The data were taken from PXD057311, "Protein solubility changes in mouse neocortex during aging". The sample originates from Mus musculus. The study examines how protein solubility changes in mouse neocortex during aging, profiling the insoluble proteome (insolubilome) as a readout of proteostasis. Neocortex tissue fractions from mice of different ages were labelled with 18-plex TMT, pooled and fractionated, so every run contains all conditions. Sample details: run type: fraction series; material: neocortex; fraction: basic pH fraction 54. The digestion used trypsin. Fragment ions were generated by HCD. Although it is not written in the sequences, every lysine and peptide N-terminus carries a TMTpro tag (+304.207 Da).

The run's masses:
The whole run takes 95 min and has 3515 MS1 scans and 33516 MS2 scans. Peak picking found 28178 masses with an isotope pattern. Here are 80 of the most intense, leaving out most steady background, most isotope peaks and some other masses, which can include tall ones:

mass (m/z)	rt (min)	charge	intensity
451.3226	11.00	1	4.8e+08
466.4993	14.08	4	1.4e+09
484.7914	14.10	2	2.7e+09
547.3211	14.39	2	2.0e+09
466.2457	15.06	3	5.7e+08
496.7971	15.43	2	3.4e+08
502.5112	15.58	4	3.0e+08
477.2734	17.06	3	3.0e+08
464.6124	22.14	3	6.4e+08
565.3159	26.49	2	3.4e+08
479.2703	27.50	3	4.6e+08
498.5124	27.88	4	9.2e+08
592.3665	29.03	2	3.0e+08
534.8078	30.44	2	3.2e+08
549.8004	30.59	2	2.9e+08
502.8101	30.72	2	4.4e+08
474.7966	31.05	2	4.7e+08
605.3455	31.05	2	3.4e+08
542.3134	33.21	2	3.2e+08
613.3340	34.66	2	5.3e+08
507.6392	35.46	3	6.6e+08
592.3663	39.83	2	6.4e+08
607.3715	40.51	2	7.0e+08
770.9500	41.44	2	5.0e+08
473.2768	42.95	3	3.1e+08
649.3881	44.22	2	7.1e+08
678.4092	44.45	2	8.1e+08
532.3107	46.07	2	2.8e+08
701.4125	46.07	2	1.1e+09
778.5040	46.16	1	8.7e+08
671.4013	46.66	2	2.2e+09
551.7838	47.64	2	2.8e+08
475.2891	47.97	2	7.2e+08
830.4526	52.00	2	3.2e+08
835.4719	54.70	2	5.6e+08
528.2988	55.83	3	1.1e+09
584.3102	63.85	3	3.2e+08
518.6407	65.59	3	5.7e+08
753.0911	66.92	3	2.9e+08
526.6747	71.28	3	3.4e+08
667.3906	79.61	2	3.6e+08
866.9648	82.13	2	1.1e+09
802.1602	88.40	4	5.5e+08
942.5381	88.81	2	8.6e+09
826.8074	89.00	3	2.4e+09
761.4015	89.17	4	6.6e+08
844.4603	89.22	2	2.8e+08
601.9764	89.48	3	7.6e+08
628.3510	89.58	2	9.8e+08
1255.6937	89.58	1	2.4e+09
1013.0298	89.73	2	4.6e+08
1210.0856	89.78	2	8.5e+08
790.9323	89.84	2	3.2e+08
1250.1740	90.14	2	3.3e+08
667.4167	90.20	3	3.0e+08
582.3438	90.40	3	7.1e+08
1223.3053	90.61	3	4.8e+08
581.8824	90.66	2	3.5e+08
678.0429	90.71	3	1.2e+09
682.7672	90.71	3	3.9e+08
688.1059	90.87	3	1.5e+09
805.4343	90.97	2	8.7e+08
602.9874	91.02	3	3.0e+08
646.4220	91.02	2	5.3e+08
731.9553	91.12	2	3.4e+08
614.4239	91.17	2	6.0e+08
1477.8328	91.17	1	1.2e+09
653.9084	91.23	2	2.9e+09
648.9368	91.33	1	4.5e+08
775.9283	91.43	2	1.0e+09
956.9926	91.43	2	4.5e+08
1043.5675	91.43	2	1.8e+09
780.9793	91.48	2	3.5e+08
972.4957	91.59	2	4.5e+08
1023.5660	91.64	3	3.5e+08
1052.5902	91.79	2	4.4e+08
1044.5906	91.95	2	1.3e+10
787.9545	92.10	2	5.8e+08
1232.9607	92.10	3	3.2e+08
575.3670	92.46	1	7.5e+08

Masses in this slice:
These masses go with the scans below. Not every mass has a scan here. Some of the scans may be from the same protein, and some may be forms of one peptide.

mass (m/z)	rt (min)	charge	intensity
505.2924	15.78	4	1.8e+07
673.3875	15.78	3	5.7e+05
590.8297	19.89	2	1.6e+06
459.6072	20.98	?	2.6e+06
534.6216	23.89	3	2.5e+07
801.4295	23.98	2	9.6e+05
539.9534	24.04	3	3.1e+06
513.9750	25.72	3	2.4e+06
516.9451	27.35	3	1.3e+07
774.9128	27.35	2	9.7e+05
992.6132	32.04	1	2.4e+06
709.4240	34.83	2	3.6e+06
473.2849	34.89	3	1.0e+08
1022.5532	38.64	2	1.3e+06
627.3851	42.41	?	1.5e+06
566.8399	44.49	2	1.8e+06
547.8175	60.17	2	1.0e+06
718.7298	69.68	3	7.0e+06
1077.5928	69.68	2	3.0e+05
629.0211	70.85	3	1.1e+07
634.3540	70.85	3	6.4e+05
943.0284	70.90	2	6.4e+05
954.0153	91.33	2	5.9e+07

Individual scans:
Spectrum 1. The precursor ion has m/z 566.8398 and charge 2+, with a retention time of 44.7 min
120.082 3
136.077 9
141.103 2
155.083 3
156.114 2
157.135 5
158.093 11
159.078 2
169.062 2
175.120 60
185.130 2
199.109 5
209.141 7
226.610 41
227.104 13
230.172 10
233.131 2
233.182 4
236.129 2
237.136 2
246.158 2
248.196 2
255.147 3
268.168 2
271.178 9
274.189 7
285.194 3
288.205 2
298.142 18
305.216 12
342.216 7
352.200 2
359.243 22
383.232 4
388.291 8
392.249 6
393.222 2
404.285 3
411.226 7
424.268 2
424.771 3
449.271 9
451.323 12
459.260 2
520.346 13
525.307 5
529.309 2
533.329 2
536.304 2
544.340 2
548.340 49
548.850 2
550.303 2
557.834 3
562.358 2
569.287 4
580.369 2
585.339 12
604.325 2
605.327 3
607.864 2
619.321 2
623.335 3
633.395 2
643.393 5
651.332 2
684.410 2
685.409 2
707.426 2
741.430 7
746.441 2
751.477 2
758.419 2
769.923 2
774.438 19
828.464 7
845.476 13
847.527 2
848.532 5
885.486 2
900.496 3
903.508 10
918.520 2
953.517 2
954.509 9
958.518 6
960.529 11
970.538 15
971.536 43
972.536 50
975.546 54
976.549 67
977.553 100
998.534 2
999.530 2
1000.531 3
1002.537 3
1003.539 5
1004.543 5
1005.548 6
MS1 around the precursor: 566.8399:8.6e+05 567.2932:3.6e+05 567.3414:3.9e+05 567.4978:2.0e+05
Fragment matches: y1 +R (175.120), y2 +L (288.205), y3 +A (359.243), y5 +PE (585.339), y6 +V (684.410), y7 +G (741.430), b1 +S (392.249), b2 +G (449.271), b3 +V (548.340), b5 +PE (774.438), b6 +A (845.476), y1-17 (158.093), y2-17 (271.178), y3-17 (342.216), a3 (520.346), a5 (746.441), prec-18^2 (557.834), PEA internal (298.142), PEAL internal (411.226), cleaved tag (305.216)
First choice: SGVPEALR
Estimated probability: 99%

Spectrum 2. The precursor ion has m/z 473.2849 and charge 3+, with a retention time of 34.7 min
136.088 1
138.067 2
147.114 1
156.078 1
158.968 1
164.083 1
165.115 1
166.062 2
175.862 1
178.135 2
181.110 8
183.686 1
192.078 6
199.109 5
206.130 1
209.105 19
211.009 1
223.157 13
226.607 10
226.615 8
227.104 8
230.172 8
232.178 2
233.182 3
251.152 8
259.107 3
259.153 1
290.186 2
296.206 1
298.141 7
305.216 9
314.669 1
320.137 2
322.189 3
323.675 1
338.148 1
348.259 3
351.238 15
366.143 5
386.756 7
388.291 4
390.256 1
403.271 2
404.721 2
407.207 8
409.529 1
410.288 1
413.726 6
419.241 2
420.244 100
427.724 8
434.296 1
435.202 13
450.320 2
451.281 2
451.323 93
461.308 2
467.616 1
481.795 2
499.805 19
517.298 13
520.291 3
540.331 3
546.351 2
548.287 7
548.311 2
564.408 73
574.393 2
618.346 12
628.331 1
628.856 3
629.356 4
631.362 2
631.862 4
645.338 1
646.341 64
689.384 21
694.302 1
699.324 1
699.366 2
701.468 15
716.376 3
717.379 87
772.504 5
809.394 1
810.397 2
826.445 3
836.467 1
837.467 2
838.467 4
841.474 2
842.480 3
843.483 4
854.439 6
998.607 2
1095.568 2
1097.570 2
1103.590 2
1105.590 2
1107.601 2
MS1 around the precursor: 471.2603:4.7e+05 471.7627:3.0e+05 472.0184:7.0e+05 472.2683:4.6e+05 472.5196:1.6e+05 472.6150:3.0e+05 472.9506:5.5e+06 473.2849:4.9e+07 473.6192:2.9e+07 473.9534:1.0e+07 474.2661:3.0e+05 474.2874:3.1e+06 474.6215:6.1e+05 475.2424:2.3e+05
Fragment matches: y1 +K (451.323), y2 +I (564.408), y3 +H (701.468), y3^2 (351.238), y4 +A (772.504), y4^2 (386.756), y5^2 +E (451.281), y6 +P (998.607), y6^2 (499.805), b1 +D (420.244), b2 +P (517.298), b3 +E (646.341), b4 +A (717.379), b5 +H (854.439), b5^2 (427.724), y1-17 (434.296), b3-18 (628.331), b4-18 (699.366), a3 (618.346), a4 (689.384), a5 (826.445), AH-28 internal (181.110), PE-28 internal (199.109), AH internal (209.105), HI-28 internal (223.157), PE internal (227.104), HI internal (251.152), PEA internal (298.141), EAH-18 internal (320.137), AHI internal (322.189), EAH internal (338.148), PEAH internal (435.202), PEAHI internal (548.287), cleaved tag (305.216)
First choice: DPEAHIK
Estimated probability: 99%

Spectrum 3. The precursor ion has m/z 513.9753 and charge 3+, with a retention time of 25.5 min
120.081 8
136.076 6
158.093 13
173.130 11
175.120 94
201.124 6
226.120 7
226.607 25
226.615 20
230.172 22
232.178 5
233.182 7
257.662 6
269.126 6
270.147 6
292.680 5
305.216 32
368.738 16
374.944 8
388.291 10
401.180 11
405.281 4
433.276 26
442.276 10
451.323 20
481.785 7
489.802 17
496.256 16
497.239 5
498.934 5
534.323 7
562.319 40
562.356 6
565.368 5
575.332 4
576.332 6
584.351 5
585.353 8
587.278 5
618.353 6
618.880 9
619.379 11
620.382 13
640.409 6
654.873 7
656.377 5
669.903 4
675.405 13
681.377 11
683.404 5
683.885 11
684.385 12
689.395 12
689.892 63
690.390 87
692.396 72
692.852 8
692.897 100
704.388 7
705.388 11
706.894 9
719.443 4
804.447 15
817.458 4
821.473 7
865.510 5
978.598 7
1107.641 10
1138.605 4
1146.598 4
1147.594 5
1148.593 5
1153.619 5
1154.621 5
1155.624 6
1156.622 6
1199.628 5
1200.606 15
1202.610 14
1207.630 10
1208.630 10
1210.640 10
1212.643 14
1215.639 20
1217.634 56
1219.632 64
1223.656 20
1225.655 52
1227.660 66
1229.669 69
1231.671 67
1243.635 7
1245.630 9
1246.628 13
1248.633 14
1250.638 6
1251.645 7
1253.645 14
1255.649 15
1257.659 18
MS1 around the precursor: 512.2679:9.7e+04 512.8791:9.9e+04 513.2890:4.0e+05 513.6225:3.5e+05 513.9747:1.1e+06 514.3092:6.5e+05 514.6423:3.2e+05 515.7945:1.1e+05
Fragment matches: y1 +R (175.120), y3^2 +KE (368.738), y4 +E (865.510), y5 +I (978.598), y5^2 (489.802), y6 +E (1107.641), b1 +Q (433.276), b2 +E (562.319), b3 +I (675.405), b4 +E (804.447), b5^2 +K (618.880), b6^2 +E (683.404), y1-17 (158.093), y3-17 (719.443), a1 (405.281), a2 (534.323), cleaved tag (305.216), b5^2 13C (619.379)
First choice: QEIEKER
Estimated probability: 65%
Close rivals: QELEKER - 35%
Mass alone cannot separate the I and L versions.

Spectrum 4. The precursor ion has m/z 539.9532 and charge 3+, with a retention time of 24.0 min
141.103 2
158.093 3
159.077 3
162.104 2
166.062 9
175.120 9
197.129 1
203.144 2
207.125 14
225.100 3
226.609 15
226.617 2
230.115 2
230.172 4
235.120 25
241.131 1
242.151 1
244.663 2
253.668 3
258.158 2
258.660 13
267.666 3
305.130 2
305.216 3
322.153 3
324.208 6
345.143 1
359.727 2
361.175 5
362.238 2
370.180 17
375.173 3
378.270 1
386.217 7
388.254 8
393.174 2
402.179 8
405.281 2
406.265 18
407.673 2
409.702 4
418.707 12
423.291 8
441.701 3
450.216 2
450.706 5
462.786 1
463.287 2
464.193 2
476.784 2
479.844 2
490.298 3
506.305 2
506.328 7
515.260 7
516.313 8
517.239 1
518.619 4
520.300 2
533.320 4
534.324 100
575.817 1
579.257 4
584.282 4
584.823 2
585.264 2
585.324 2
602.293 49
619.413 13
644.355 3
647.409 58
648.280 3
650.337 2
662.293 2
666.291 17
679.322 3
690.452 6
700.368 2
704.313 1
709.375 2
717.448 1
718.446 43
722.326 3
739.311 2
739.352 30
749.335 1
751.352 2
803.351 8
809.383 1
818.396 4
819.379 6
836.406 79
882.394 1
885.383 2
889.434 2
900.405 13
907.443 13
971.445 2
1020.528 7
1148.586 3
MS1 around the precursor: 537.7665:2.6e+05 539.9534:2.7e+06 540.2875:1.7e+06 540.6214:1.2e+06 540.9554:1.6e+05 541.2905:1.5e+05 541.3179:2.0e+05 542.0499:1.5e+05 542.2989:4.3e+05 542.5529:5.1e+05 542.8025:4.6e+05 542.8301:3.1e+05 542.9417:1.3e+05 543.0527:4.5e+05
Fragment matches: y1 +R (175.120), y2 +M(ox) (322.153), y3 +Q (450.216), y4 +E (579.257), y5 +S (666.291), y6 +H (803.351), y6^2 (402.179), y7 +P (900.405), y7^2 (450.706), y8 +A (971.445), b1 +T (406.265), b2 +Q (534.324), b3 +L (647.409), b4 +A (718.446), b6^2 +PH (476.784), b7^2 +S (520.300), b8^2 +E (584.823), y1-17 (158.093), y2-64 (258.158), y2-17 (305.130), y3-64 (386.217), y4-64 (515.260), y5-64 (602.293), y5-18 (648.280), y6-64 (739.352), y6-64^2 (370.180), y6-18^2 (393.174), y7-64 (836.406), y7-18 (882.394), y7-64^2 (418.707), y7-18^2 (441.701), y8-64 (907.443), y9-64 (1020.528), y10-64 (1148.586), b2-18 (516.313), b8-18^2 (575.817), a1 (378.270), a2 (506.328), a3 (619.413), a4 (690.452), prec-64^3 (518.619), PH-28 internal (207.125), HS internal (225.100), PH internal (235.120), QL internal (242.151), SEQ internal (345.143), cleaved tag (305.216), b8^2 13C (585.324)
First choice: TQLAPHSEQM(ox)R
Estimated probability: 99%

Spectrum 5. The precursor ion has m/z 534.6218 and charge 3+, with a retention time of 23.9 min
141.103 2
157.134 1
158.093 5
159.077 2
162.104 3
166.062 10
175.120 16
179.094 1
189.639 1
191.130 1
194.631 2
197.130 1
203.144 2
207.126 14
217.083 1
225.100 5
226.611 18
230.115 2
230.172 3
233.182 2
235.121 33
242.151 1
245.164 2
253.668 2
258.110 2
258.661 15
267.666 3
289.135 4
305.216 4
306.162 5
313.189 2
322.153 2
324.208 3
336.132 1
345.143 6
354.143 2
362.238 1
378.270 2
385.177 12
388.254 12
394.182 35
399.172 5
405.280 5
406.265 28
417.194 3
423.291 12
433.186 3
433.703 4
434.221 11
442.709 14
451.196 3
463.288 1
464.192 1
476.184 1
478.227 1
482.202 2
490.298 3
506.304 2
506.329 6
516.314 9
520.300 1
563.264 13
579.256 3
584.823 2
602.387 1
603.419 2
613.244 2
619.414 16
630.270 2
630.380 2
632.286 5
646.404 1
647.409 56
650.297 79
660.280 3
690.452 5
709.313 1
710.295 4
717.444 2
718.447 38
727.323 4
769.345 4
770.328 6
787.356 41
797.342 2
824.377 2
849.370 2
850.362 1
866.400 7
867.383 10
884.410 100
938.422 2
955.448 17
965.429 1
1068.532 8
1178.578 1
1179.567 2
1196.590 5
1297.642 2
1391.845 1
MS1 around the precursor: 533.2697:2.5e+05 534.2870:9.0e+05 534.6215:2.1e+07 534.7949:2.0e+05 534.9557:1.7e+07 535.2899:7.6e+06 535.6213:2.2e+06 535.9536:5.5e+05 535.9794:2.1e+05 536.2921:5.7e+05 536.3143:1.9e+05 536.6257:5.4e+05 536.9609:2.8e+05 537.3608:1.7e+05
Compared with scan 4, this peptide measures about 15.99 Da lighter. Recurring here: that scan's b1, b3, b4, b7^2, b8^2 and y1. Moved by the same mass: scan 4's y2 to 306.162, y3 to 434.221, y4 to 563.264, y5 to 650.297, y6 to 787.356.
Fragment matches: y1 +R (175.120), y2 +M (306.162), y3 +Q (434.221), y4 +E (563.264), y5 +S (650.297), y6 +H (787.356), y6^2 (394.182), y7 +P (884.410), y7^2 (442.709), y8 +A (955.448), y8^2 (478.227), y9 +L (1068.532), y10 +Q (1196.590), b1 +T (406.265), b3 +QL (647.409), b4 +A (718.447), b7^2 +PHS (520.300), b8^2 +E (584.823), y1-17 (158.093), y2-17 (289.135), y3-17 (417.194), y5-18 (632.286), y6-18 (769.345), y6-17 (770.328), y6-18^2 (385.177), y7-18 (866.400), y7-17 (867.383), y7-18^2 (433.703), y8-17 (938.422), y10-18 (1178.578), y10-17 (1179.567), b2-18 (516.314), b3-17 (630.380), a1 (378.270), a2 (506.329), a3 (619.414), a4 (690.452), PH-28 internal (207.126), SE internal (217.083), HS internal (225.100), EQ-28 internal (230.115), PH internal (235.121), QL internal (242.151), EQ internal (258.110), QLA internal (313.189), PHS internal (322.153), HSE-18 internal (336.132), SEQ internal (345.143), HSE internal (354.143), PHSE internal (451.196), SEQM internal (476.184), HSEQ internal (482.202), PHSEQ internal (579.256), PHSEQM internal (710.295), cleaved tag (305.216)
First choice: TQLAPHSEQMR
Estimated probability: 99%

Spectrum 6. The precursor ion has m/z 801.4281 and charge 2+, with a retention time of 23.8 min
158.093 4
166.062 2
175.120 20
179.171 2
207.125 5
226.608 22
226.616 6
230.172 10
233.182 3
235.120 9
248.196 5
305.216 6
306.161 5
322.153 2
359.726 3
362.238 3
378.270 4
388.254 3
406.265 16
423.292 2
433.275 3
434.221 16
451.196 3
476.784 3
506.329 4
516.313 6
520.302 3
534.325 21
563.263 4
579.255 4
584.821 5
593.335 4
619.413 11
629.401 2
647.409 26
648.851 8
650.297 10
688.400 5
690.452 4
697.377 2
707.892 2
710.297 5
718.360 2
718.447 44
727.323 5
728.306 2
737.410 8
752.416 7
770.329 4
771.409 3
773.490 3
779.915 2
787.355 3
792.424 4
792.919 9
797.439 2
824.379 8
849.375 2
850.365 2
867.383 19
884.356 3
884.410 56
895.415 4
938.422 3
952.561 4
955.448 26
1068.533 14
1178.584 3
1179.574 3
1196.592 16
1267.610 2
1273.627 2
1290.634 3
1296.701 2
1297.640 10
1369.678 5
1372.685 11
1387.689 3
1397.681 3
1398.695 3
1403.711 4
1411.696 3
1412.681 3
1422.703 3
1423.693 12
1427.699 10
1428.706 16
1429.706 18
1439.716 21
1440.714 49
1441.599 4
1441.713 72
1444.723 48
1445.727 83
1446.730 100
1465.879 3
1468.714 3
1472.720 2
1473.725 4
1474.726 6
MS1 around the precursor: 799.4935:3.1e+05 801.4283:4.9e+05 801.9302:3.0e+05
Same neutral mass as scan 5, in a different charge state and at about the same time. The peaks in common include scan 5's y3, y4, y5, y6, y7, y8, y9 and y10.
Fragment matches: y1 +R (175.120), y2 +M (306.161), y3 +Q (434.221), y4 +E (563.263), y5 +S (650.297), y6 +H (787.355), y7 +P (884.410), y8 +A (955.448), y9 +L (1068.533), y10 +Q (1196.592), b1 +T (406.265), b2 +Q (534.325), b3 +L (647.409), b4 +A (718.447), b6 +PH (952.561), b6^2 (476.784), b7^2 +S (520.302), b8^2 +E (584.821), b9 +Q (1296.701), b9^2 (648.851), y1-17 (158.093), y6-17 (770.329), y7-17 (867.383), y8-17 (938.422), y10-18 (1178.584), y10-17 (1179.574), b2-18 (516.313), b3-18 (629.401), a1 (378.270), a2 (506.329), a3 (619.413), a4 (690.452), prec-18^2 (792.424), prec-17^2 (792.919), PHS internal (322.153), PHSE internal (451.196), PHSEQ internal (579.255), PHSEQM internal (710.297), cleaved tag (305.216)
First choice: TQLAPHSEQMR
Estimated probability: 99%

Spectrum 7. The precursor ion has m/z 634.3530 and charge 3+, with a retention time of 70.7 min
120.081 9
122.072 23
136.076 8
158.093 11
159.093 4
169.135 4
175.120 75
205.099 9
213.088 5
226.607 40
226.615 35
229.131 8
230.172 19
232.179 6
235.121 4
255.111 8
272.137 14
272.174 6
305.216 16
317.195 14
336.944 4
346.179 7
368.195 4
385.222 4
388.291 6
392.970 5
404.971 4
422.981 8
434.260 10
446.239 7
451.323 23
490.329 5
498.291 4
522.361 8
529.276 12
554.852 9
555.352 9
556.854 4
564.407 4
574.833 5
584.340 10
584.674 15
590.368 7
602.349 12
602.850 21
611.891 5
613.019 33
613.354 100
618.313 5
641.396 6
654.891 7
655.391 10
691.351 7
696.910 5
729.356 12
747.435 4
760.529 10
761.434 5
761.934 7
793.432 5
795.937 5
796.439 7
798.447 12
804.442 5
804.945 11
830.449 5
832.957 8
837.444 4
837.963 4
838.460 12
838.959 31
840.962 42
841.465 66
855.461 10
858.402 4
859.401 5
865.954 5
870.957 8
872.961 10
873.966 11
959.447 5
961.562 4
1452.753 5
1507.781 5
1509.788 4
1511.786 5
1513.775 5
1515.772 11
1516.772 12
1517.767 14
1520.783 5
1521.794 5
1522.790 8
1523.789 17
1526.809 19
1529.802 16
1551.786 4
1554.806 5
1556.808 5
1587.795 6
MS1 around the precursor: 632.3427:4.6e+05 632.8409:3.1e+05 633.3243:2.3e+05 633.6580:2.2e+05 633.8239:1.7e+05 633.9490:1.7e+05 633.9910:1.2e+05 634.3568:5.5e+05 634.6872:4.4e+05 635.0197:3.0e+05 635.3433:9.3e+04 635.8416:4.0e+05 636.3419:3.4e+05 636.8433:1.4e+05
Fragment matches: y1 +R (175.120), y3 +AA (317.195), y4 +E (446.239), b1 +E (434.260), b3^2 +KL (490.329), b4^2 +E (554.852), b5^2 +A (590.368), b6^2 +E (654.891), y1-17 (158.093), y2-17 (229.131), y5-64 (529.276), y7-64 (729.356), y8-64 (858.402), b10-17^2 (855.461), prec-64^3 (613.019), cleaved tag (305.216), b4^2 13C (555.352), b6^2 13C (655.391)
First choice: EKLEAEM(ox)EAAR
Estimated probability: 90%

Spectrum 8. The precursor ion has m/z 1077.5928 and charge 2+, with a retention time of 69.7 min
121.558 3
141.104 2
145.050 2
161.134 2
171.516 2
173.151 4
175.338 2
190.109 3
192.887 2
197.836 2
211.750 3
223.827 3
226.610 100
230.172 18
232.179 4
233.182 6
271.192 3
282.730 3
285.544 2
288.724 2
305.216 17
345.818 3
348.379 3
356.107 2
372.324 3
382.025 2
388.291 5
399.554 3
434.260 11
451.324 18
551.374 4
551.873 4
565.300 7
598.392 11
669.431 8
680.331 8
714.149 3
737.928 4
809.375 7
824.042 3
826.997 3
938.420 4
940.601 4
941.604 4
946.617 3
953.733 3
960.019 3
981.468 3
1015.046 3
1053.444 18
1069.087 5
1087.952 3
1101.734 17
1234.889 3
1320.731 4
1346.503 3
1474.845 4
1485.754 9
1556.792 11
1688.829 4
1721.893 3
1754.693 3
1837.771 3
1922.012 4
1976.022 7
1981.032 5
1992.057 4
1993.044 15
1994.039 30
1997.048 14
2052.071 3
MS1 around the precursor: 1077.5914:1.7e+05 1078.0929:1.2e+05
Fragment matches: y1 +K (451.324), y2 +F (598.392), y3 +A (669.431), y4 +K (1101.734), y7 +EED (1474.845), y7^2 (737.928), b1 +E (434.260), b2 +M (565.300), b3 +D (680.331), b4 +E (809.375), b5 +E (938.420), b6 +D (1053.444), b7 +K (1485.754), b8 +A (1556.792), prec-17^2 (1069.087), cleaved tag (305.216)
First choice: EMDEEDKAFK
Estimated probability: 99%

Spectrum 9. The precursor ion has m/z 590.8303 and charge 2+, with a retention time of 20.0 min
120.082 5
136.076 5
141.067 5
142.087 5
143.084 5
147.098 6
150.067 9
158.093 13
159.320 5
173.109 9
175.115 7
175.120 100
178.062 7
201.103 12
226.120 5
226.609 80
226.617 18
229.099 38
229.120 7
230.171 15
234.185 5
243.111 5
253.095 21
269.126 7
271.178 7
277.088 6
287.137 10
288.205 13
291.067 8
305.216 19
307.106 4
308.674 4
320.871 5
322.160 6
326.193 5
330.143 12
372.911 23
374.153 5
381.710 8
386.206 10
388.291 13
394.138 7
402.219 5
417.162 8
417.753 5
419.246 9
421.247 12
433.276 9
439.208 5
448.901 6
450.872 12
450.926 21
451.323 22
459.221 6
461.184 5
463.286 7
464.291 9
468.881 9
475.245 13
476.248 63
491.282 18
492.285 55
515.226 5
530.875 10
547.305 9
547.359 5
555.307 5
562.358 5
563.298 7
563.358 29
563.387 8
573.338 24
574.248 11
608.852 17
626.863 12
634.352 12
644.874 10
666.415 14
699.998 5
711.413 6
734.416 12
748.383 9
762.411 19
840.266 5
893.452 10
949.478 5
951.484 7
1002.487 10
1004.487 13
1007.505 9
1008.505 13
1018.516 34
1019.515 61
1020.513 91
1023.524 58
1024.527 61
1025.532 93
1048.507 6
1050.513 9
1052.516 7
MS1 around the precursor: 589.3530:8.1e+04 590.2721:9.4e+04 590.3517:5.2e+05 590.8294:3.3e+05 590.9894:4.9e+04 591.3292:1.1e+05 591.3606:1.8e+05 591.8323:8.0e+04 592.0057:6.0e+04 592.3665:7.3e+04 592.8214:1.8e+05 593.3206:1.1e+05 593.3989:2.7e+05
Fragment matches: y1 +R (175.120), y2 +L (288.205), y3 +M (419.246), y4 +Q (547.305), y6 +SN (748.383), b1 +Q (433.276), b3 +SN (634.352), b4 +Q (762.411), b5 +M (893.452), y1-17 (158.093), y2-17 (271.178), y3-17 (402.219), a4 (734.416), cleaved tag (305.216)
First choice: QSNQMLR
Estimated probability: 90%

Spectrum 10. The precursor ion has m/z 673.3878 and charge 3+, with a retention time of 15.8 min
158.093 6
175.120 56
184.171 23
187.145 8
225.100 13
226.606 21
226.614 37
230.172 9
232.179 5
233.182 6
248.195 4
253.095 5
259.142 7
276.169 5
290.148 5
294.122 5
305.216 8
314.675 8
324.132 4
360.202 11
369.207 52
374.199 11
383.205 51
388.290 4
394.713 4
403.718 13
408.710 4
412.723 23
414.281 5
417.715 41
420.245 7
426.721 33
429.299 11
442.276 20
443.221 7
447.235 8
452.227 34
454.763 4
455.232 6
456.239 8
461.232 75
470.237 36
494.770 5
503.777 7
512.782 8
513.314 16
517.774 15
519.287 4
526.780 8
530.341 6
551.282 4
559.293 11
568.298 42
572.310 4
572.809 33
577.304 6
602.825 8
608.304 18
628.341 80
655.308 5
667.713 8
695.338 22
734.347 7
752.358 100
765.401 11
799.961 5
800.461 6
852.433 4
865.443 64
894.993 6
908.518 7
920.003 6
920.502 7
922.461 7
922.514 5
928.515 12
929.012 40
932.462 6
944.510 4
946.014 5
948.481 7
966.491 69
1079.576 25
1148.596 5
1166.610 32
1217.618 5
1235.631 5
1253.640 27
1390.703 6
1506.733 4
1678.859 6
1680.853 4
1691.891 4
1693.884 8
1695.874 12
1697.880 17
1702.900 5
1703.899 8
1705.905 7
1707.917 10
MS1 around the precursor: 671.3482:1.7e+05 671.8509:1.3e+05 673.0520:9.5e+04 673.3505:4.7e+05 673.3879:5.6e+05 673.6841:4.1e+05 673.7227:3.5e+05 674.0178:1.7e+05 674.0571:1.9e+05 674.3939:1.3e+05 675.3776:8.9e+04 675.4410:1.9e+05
Fragment matches: y1 +R (175.120), y2 +D (290.148), y5 +GKE (908.518), y5^2 (454.763), y6^2 +E (519.287), y7 +E (1166.610), y8^2 +K (799.961), b1 +D (420.245), b8^2 (922.514), y1-17 (158.093), y7-18 (1148.596), prec-17^3 (667.713), cleaved tag (305.216), y8^2 13C (800.461)
First choice: DKEEGKEDR
Estimated probability: 90%
Apparently also in the isolation window: HADHSSLTLGSGSSTTR (3+), giving y2 (276.169), b2 (513.314), y5 (551.282), y6 (608.304), b3 (628.341), y7 (695.338), y8 (752.358), b4 (765.401), b5 (852.433), y9 (865.443), y10 (966.491), y11 (1079.576), y13 (1253.640), y14 (1390.703)

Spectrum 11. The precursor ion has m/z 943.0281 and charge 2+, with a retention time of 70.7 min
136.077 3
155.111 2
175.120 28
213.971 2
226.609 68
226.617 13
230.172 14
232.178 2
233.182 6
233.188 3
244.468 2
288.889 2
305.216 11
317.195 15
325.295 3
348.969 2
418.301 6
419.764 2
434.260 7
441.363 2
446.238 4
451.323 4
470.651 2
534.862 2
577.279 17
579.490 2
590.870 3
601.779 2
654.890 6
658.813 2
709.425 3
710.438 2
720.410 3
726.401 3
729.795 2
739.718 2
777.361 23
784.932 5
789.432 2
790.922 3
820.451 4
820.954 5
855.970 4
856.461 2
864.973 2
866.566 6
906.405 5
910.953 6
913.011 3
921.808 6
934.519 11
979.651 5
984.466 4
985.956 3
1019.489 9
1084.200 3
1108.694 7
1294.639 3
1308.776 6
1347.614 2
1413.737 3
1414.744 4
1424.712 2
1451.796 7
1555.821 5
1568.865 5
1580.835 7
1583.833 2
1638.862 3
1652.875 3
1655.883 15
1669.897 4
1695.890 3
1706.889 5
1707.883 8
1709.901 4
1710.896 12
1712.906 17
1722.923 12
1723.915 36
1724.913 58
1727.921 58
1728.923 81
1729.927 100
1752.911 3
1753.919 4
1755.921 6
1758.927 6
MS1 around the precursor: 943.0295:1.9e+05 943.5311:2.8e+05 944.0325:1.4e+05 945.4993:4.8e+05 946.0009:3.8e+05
Against scan 7, the neutral mass is about 16.00 Da lighter. Recurring here: that scan's b1, b6^2, y1, y3 and y4.
Fragment matches: y1 +R (175.120), y3 +AA (317.195), y4 +E (446.238), y5 +M (577.279), y7 +AE (777.361), y8 +E (906.405), y9 +L (1019.489), y10 +K (1451.796), y10^2 (726.401), b1 +E (434.260), b2 +K (866.566), b3 +L (979.651), b4 +E (1108.694), b6 +AE (1308.776), b6^2 (654.890), b7^2 +M (720.410), b8 +E (1568.865), b8^2 (784.932), b9^2 +A (820.451), b10^2 +A (855.970), prec-17^2 (934.519), cleaved tag (305.216), b9^2 13C (820.954)
First choice: EKLEAEMEAAR
Estimated probability: 99%

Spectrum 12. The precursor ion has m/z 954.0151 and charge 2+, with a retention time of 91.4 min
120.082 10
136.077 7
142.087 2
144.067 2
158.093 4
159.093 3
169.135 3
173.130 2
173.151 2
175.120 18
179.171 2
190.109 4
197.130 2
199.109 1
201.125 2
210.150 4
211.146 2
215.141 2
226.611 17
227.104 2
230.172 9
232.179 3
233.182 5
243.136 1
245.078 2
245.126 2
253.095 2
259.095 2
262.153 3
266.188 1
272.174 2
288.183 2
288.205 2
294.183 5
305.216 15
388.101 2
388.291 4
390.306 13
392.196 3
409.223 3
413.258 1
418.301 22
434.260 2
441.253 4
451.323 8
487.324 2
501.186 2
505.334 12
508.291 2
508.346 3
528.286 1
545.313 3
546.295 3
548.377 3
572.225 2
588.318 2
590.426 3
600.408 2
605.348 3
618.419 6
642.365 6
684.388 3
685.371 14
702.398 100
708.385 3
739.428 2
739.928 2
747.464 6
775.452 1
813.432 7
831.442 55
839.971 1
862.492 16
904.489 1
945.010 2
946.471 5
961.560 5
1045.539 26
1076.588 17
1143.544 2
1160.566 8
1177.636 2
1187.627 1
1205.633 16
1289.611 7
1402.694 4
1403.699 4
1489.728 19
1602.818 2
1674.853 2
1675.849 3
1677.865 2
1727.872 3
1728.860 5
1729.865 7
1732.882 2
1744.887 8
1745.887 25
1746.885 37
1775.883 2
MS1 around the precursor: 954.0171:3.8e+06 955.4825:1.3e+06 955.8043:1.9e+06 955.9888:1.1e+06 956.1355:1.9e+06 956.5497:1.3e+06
Fragment matches: y1 +R (175.120), y2 +S (262.153), y3 +F (409.223), y4 +V (508.291), y5 +P (605.348), y6 +P (702.398), y7 +E (831.442), y8 +D (946.471), y9 +V (1045.539), y10 +D (1160.566), y11 +E (1289.611), y12 +I (1402.694), y13 +S (1489.728), b1 +I (418.301), b2 +S (505.334), b3 +I (618.419), b4 +E (747.464), b5 +D (862.492), b6 +V (961.560), b7 +D (1076.588), b8 +E (1205.633), y1-17 (158.093), y2-17 (245.126), y3-17 (392.196), y5-17 (588.318), y6-18 (684.388), y6-17 (685.371), y7-18 (813.432), y10-17 (1143.544), b2-18 (487.324), b3-18 (600.408), b8-18 (1187.627), a1 (390.306), a3 (590.426), a8 (1177.636), prec-18^2 (945.010), PV-28 internal (169.135), SI-28 internal (173.130), PV internal (197.130), EP-28 internal (199.109), SI internal (201.125), IE-28 internal (215.141), EP internal (227.104), IE internal (243.136), ED internal (245.078), PPV internal (294.183), PPVF internal (441.253), PPVFS internal (528.286), imm. F (120.082), cleaved tag (305.216), y12 13C (1403.699)
First choice: ISIEDVDEPPVFSR
Estimated probability: 99%

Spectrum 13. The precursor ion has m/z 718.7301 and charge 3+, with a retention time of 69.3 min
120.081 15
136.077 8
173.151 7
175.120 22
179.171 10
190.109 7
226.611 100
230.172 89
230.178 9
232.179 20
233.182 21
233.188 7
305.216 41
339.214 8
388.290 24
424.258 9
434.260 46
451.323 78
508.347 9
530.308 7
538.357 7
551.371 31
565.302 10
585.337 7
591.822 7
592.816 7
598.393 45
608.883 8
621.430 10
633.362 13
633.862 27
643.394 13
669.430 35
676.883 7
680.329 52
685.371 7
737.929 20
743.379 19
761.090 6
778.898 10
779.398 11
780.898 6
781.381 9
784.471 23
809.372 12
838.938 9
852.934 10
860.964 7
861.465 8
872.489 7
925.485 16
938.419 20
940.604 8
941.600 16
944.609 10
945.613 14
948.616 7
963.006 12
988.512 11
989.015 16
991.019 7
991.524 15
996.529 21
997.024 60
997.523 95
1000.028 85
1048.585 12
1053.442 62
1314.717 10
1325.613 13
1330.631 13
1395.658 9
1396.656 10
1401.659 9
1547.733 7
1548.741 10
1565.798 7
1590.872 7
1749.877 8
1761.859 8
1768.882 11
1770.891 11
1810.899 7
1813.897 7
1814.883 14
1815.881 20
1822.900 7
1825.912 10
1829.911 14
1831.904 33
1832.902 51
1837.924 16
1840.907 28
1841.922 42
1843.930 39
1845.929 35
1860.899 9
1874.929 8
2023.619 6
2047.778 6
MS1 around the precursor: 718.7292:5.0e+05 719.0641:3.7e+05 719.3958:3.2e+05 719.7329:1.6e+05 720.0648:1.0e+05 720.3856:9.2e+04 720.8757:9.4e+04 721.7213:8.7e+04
The same neutral mass as scan 8, in a different charge state and at about the same time. Recurring here: scan 8's b3, b4, b5, b6, y1, y2, y3 and y7^2.
Fragment matches: y1 +K (451.323), y2 +F (598.393), y3 +A (669.430), y4^2 +K (551.371), y5^2 +D (608.883), y7^2 +EE (737.929), y9^2 +MD (860.964), b1 +E (434.260), b2 +M (565.302), b3 +D (680.329), b4 +E (809.372), b5 +E (938.419), b6 +D (1053.442), b7^2 +K (743.379), b8^2 +A (778.898), a4 (781.381), imm. F (120.081), cleaved tag (305.216), b8^2 13C (779.398), y9^2 13C (861.465)
First choice: EMDEEDKAFK
Estimated probability: 99%

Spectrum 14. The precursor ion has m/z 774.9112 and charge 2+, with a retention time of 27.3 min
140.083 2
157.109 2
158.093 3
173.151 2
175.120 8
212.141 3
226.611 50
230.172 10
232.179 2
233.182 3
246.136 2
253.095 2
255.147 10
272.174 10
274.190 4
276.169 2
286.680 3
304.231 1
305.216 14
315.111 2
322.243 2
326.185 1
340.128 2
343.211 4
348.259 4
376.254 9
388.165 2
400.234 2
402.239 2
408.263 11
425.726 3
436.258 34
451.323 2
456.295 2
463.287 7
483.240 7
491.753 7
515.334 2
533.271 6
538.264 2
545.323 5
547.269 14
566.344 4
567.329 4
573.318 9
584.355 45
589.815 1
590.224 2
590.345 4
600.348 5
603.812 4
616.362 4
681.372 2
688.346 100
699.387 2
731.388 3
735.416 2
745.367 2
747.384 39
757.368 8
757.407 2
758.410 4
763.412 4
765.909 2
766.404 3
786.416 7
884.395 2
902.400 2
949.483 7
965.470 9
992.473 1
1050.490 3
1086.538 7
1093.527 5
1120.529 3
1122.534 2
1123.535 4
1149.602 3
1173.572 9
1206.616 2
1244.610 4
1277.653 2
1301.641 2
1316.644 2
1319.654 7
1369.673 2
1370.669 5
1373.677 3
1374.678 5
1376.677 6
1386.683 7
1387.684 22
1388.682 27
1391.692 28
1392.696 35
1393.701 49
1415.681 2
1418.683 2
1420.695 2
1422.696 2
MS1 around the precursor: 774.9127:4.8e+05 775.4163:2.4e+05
Fragment matches: y1 +R (175.120), y2 +P (272.174), y3 +A (343.211), y4 +L (456.295), y5 +Q (584.355), y6 +D (699.387), y7 +S (786.416), y8 +Y (949.483), y9 +H (1086.538), y10 +S (1173.572), b1 +A (376.254), b2 +S (463.287), b3 +H (600.348), b4 +Y (763.412), b5^2 +S (425.726), b6 +D (965.470), b6^2 (483.240), b7 +Q (1093.527), b7^2 (547.269), b8 +L (1206.616), b8^2 (603.812), b9 +A (1277.653), y1-18 (157.109), y1-17 (158.093), y2-17 (255.147), y3-17 (326.185), y5-17 (567.329), y6-18 (681.372), b7-18^2 (538.264), a1 (348.259), a4 (735.416), prec-18^2 (765.909), prec-17^2 (766.404), SHY internal (388.165), cleaved tag (305.216)
First choice: ASHYSDQLAPR
Estimated probability: 99%

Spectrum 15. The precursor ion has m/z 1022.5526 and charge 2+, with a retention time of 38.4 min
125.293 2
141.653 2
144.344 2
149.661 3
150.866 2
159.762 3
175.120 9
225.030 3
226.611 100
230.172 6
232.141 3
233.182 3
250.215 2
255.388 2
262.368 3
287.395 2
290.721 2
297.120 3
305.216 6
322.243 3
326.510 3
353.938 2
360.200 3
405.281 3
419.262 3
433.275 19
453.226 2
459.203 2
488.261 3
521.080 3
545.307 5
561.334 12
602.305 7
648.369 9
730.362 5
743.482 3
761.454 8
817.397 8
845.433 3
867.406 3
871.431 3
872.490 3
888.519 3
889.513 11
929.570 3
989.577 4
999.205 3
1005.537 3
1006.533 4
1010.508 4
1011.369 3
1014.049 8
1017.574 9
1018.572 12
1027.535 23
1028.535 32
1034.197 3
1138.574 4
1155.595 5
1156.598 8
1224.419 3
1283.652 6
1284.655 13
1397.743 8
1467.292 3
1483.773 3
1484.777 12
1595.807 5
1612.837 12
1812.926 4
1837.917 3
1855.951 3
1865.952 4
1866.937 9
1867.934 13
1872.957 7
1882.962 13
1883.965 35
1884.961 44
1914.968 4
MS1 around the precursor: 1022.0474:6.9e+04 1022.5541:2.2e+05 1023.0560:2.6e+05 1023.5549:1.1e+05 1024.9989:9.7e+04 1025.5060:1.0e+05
Fragment matches: y1 +R (175.120), y2 +G (232.141), y3 +Q (360.200), y4 +Q (488.261), y5 +N (602.305), y6 +Q (730.362), y7 +S (817.397), y9 +PL (1027.535), y10 +Q (1155.595), y11 +Q (1283.652), y13 +SL (1483.773), b1 +Q (433.275), b2 +Q (561.334), b3 +S (648.369), b4 +L (761.454), b5 +Q (889.513), b6 +Q (1017.574), y9-17 (1010.508), y10-17 (1138.574), b5-17 (872.490), a1 (405.281), a6 (989.577), prec-17^2 (1014.049), cleaved tag (305.216)
First choice: QQSLQQPLSQNQQGR
Estimated probability: 99%

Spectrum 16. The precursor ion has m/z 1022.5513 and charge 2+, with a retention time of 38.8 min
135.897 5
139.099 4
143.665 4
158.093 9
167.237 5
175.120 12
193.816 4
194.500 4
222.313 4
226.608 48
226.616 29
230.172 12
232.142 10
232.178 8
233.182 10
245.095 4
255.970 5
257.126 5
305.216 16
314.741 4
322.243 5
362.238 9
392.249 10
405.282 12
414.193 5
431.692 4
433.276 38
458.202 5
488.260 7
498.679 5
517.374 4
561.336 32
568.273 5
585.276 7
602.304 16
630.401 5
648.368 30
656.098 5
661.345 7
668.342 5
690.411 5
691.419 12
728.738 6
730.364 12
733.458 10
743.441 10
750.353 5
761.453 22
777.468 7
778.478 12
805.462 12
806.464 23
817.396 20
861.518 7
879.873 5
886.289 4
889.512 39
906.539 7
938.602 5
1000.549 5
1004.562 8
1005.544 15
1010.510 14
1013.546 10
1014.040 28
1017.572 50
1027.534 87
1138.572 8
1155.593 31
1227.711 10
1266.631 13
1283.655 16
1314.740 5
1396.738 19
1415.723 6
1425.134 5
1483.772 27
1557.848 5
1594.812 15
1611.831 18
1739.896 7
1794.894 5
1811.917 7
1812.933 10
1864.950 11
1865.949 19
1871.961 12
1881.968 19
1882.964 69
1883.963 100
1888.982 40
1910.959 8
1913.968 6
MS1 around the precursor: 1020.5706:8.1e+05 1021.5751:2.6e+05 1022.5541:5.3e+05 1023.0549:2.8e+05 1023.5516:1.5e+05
Same precursor as scan 15 and at about the same time. The peaks in common include scan 15's y4, y5, y6, y7, y9, y10, y11 and y13.
Fragment matches: y1 +R (175.120), y2 +G (232.142), y4 +QQ (488.260), y5 +N (602.304), y6 +Q (730.364), y7 +S (817.396), y9 +PL (1027.534), y10 +Q (1155.593), y11 +Q (1283.655), y12 +L (1396.738), y13 +S (1483.772), y14 +Q (1611.831), b1 +Q (433.276), b2 +Q (561.336), b3 +S (648.368), b4 +L (761.453), b5 +Q (889.512), b6 +Q (1017.572), b8 +PL (1227.711), b9 +S (1314.740), y1-17 (158.093), y5-17 (585.276), y9-17 (1010.510), y10-17 (1138.572), y11-17 (1266.631), y14-17 (1594.812), b4-18 (743.441), b6-17 (1000.549), a1 (405.282), a4 (733.458), a5 (861.518), prec-18^2 (1013.546), prec-17^2 (1014.040), QQ internal (257.126), SQNQ internal (458.202), PLSQNQ internal (668.342), cleaved tag (305.216)
First choice: QQSLQQPLSQNQQGR
Estimated probability: 99%

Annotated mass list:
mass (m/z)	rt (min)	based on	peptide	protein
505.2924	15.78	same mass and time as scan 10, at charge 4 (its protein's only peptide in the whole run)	DKEEGKEDR	Rabl6 (rests on one peptide)
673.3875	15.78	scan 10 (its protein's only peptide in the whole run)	DKEEGKEDR	Rabl6 (rests on one peptide)
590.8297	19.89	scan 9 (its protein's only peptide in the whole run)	QSNQMLR	Ikbkg (rests on one peptide)
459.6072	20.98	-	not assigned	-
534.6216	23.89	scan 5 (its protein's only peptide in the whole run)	TQLAPHSEQMR	Apoa1 (rests on one peptide)
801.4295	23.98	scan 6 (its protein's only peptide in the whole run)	TQLAPHSEQMR	Apoa1 (rests on one peptide)
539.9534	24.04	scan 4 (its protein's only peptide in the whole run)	TQLAPHSEQM(ox)R	Apoa1 (rests on one peptide)
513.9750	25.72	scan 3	QEIEKER (I or L uncertain)	Rbm25 (or a close relative)
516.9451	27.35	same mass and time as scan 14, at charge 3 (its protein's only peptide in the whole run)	ASHYSDQLAPR	Sec16a (rests on one peptide)
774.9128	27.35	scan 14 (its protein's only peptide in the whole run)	ASHYSDQLAPR	Sec16a (rests on one peptide)
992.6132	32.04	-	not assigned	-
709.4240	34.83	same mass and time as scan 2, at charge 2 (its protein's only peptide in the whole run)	DPEAHIK	Mink1 (rests on one peptide)
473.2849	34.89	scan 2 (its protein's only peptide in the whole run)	DPEAHIK	Mink1 (rests on one peptide)
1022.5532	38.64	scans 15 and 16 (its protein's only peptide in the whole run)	QQSLQQPLSQNQQGR	Syt7 (or a close relative) (rests on one peptide)
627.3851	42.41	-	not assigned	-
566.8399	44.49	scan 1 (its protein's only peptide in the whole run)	SGVPEALR	Rabgap1l (or a close relative) (rests on one peptide)
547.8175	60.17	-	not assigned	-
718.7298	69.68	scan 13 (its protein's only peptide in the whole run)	EMDEEDKAFK	Tma7 (rests on one peptide)
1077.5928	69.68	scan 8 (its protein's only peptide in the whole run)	EMDEEDKAFK	Tma7 (rests on one peptide)
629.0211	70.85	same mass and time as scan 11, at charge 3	EKLEAEMEAAR	Pspc1
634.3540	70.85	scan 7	EKLEAEM(ox)EAAR	Pspc1
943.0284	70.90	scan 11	EKLEAEMEAAR	Pspc1
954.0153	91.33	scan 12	ISIEDVDEPPVFSR	Cdh10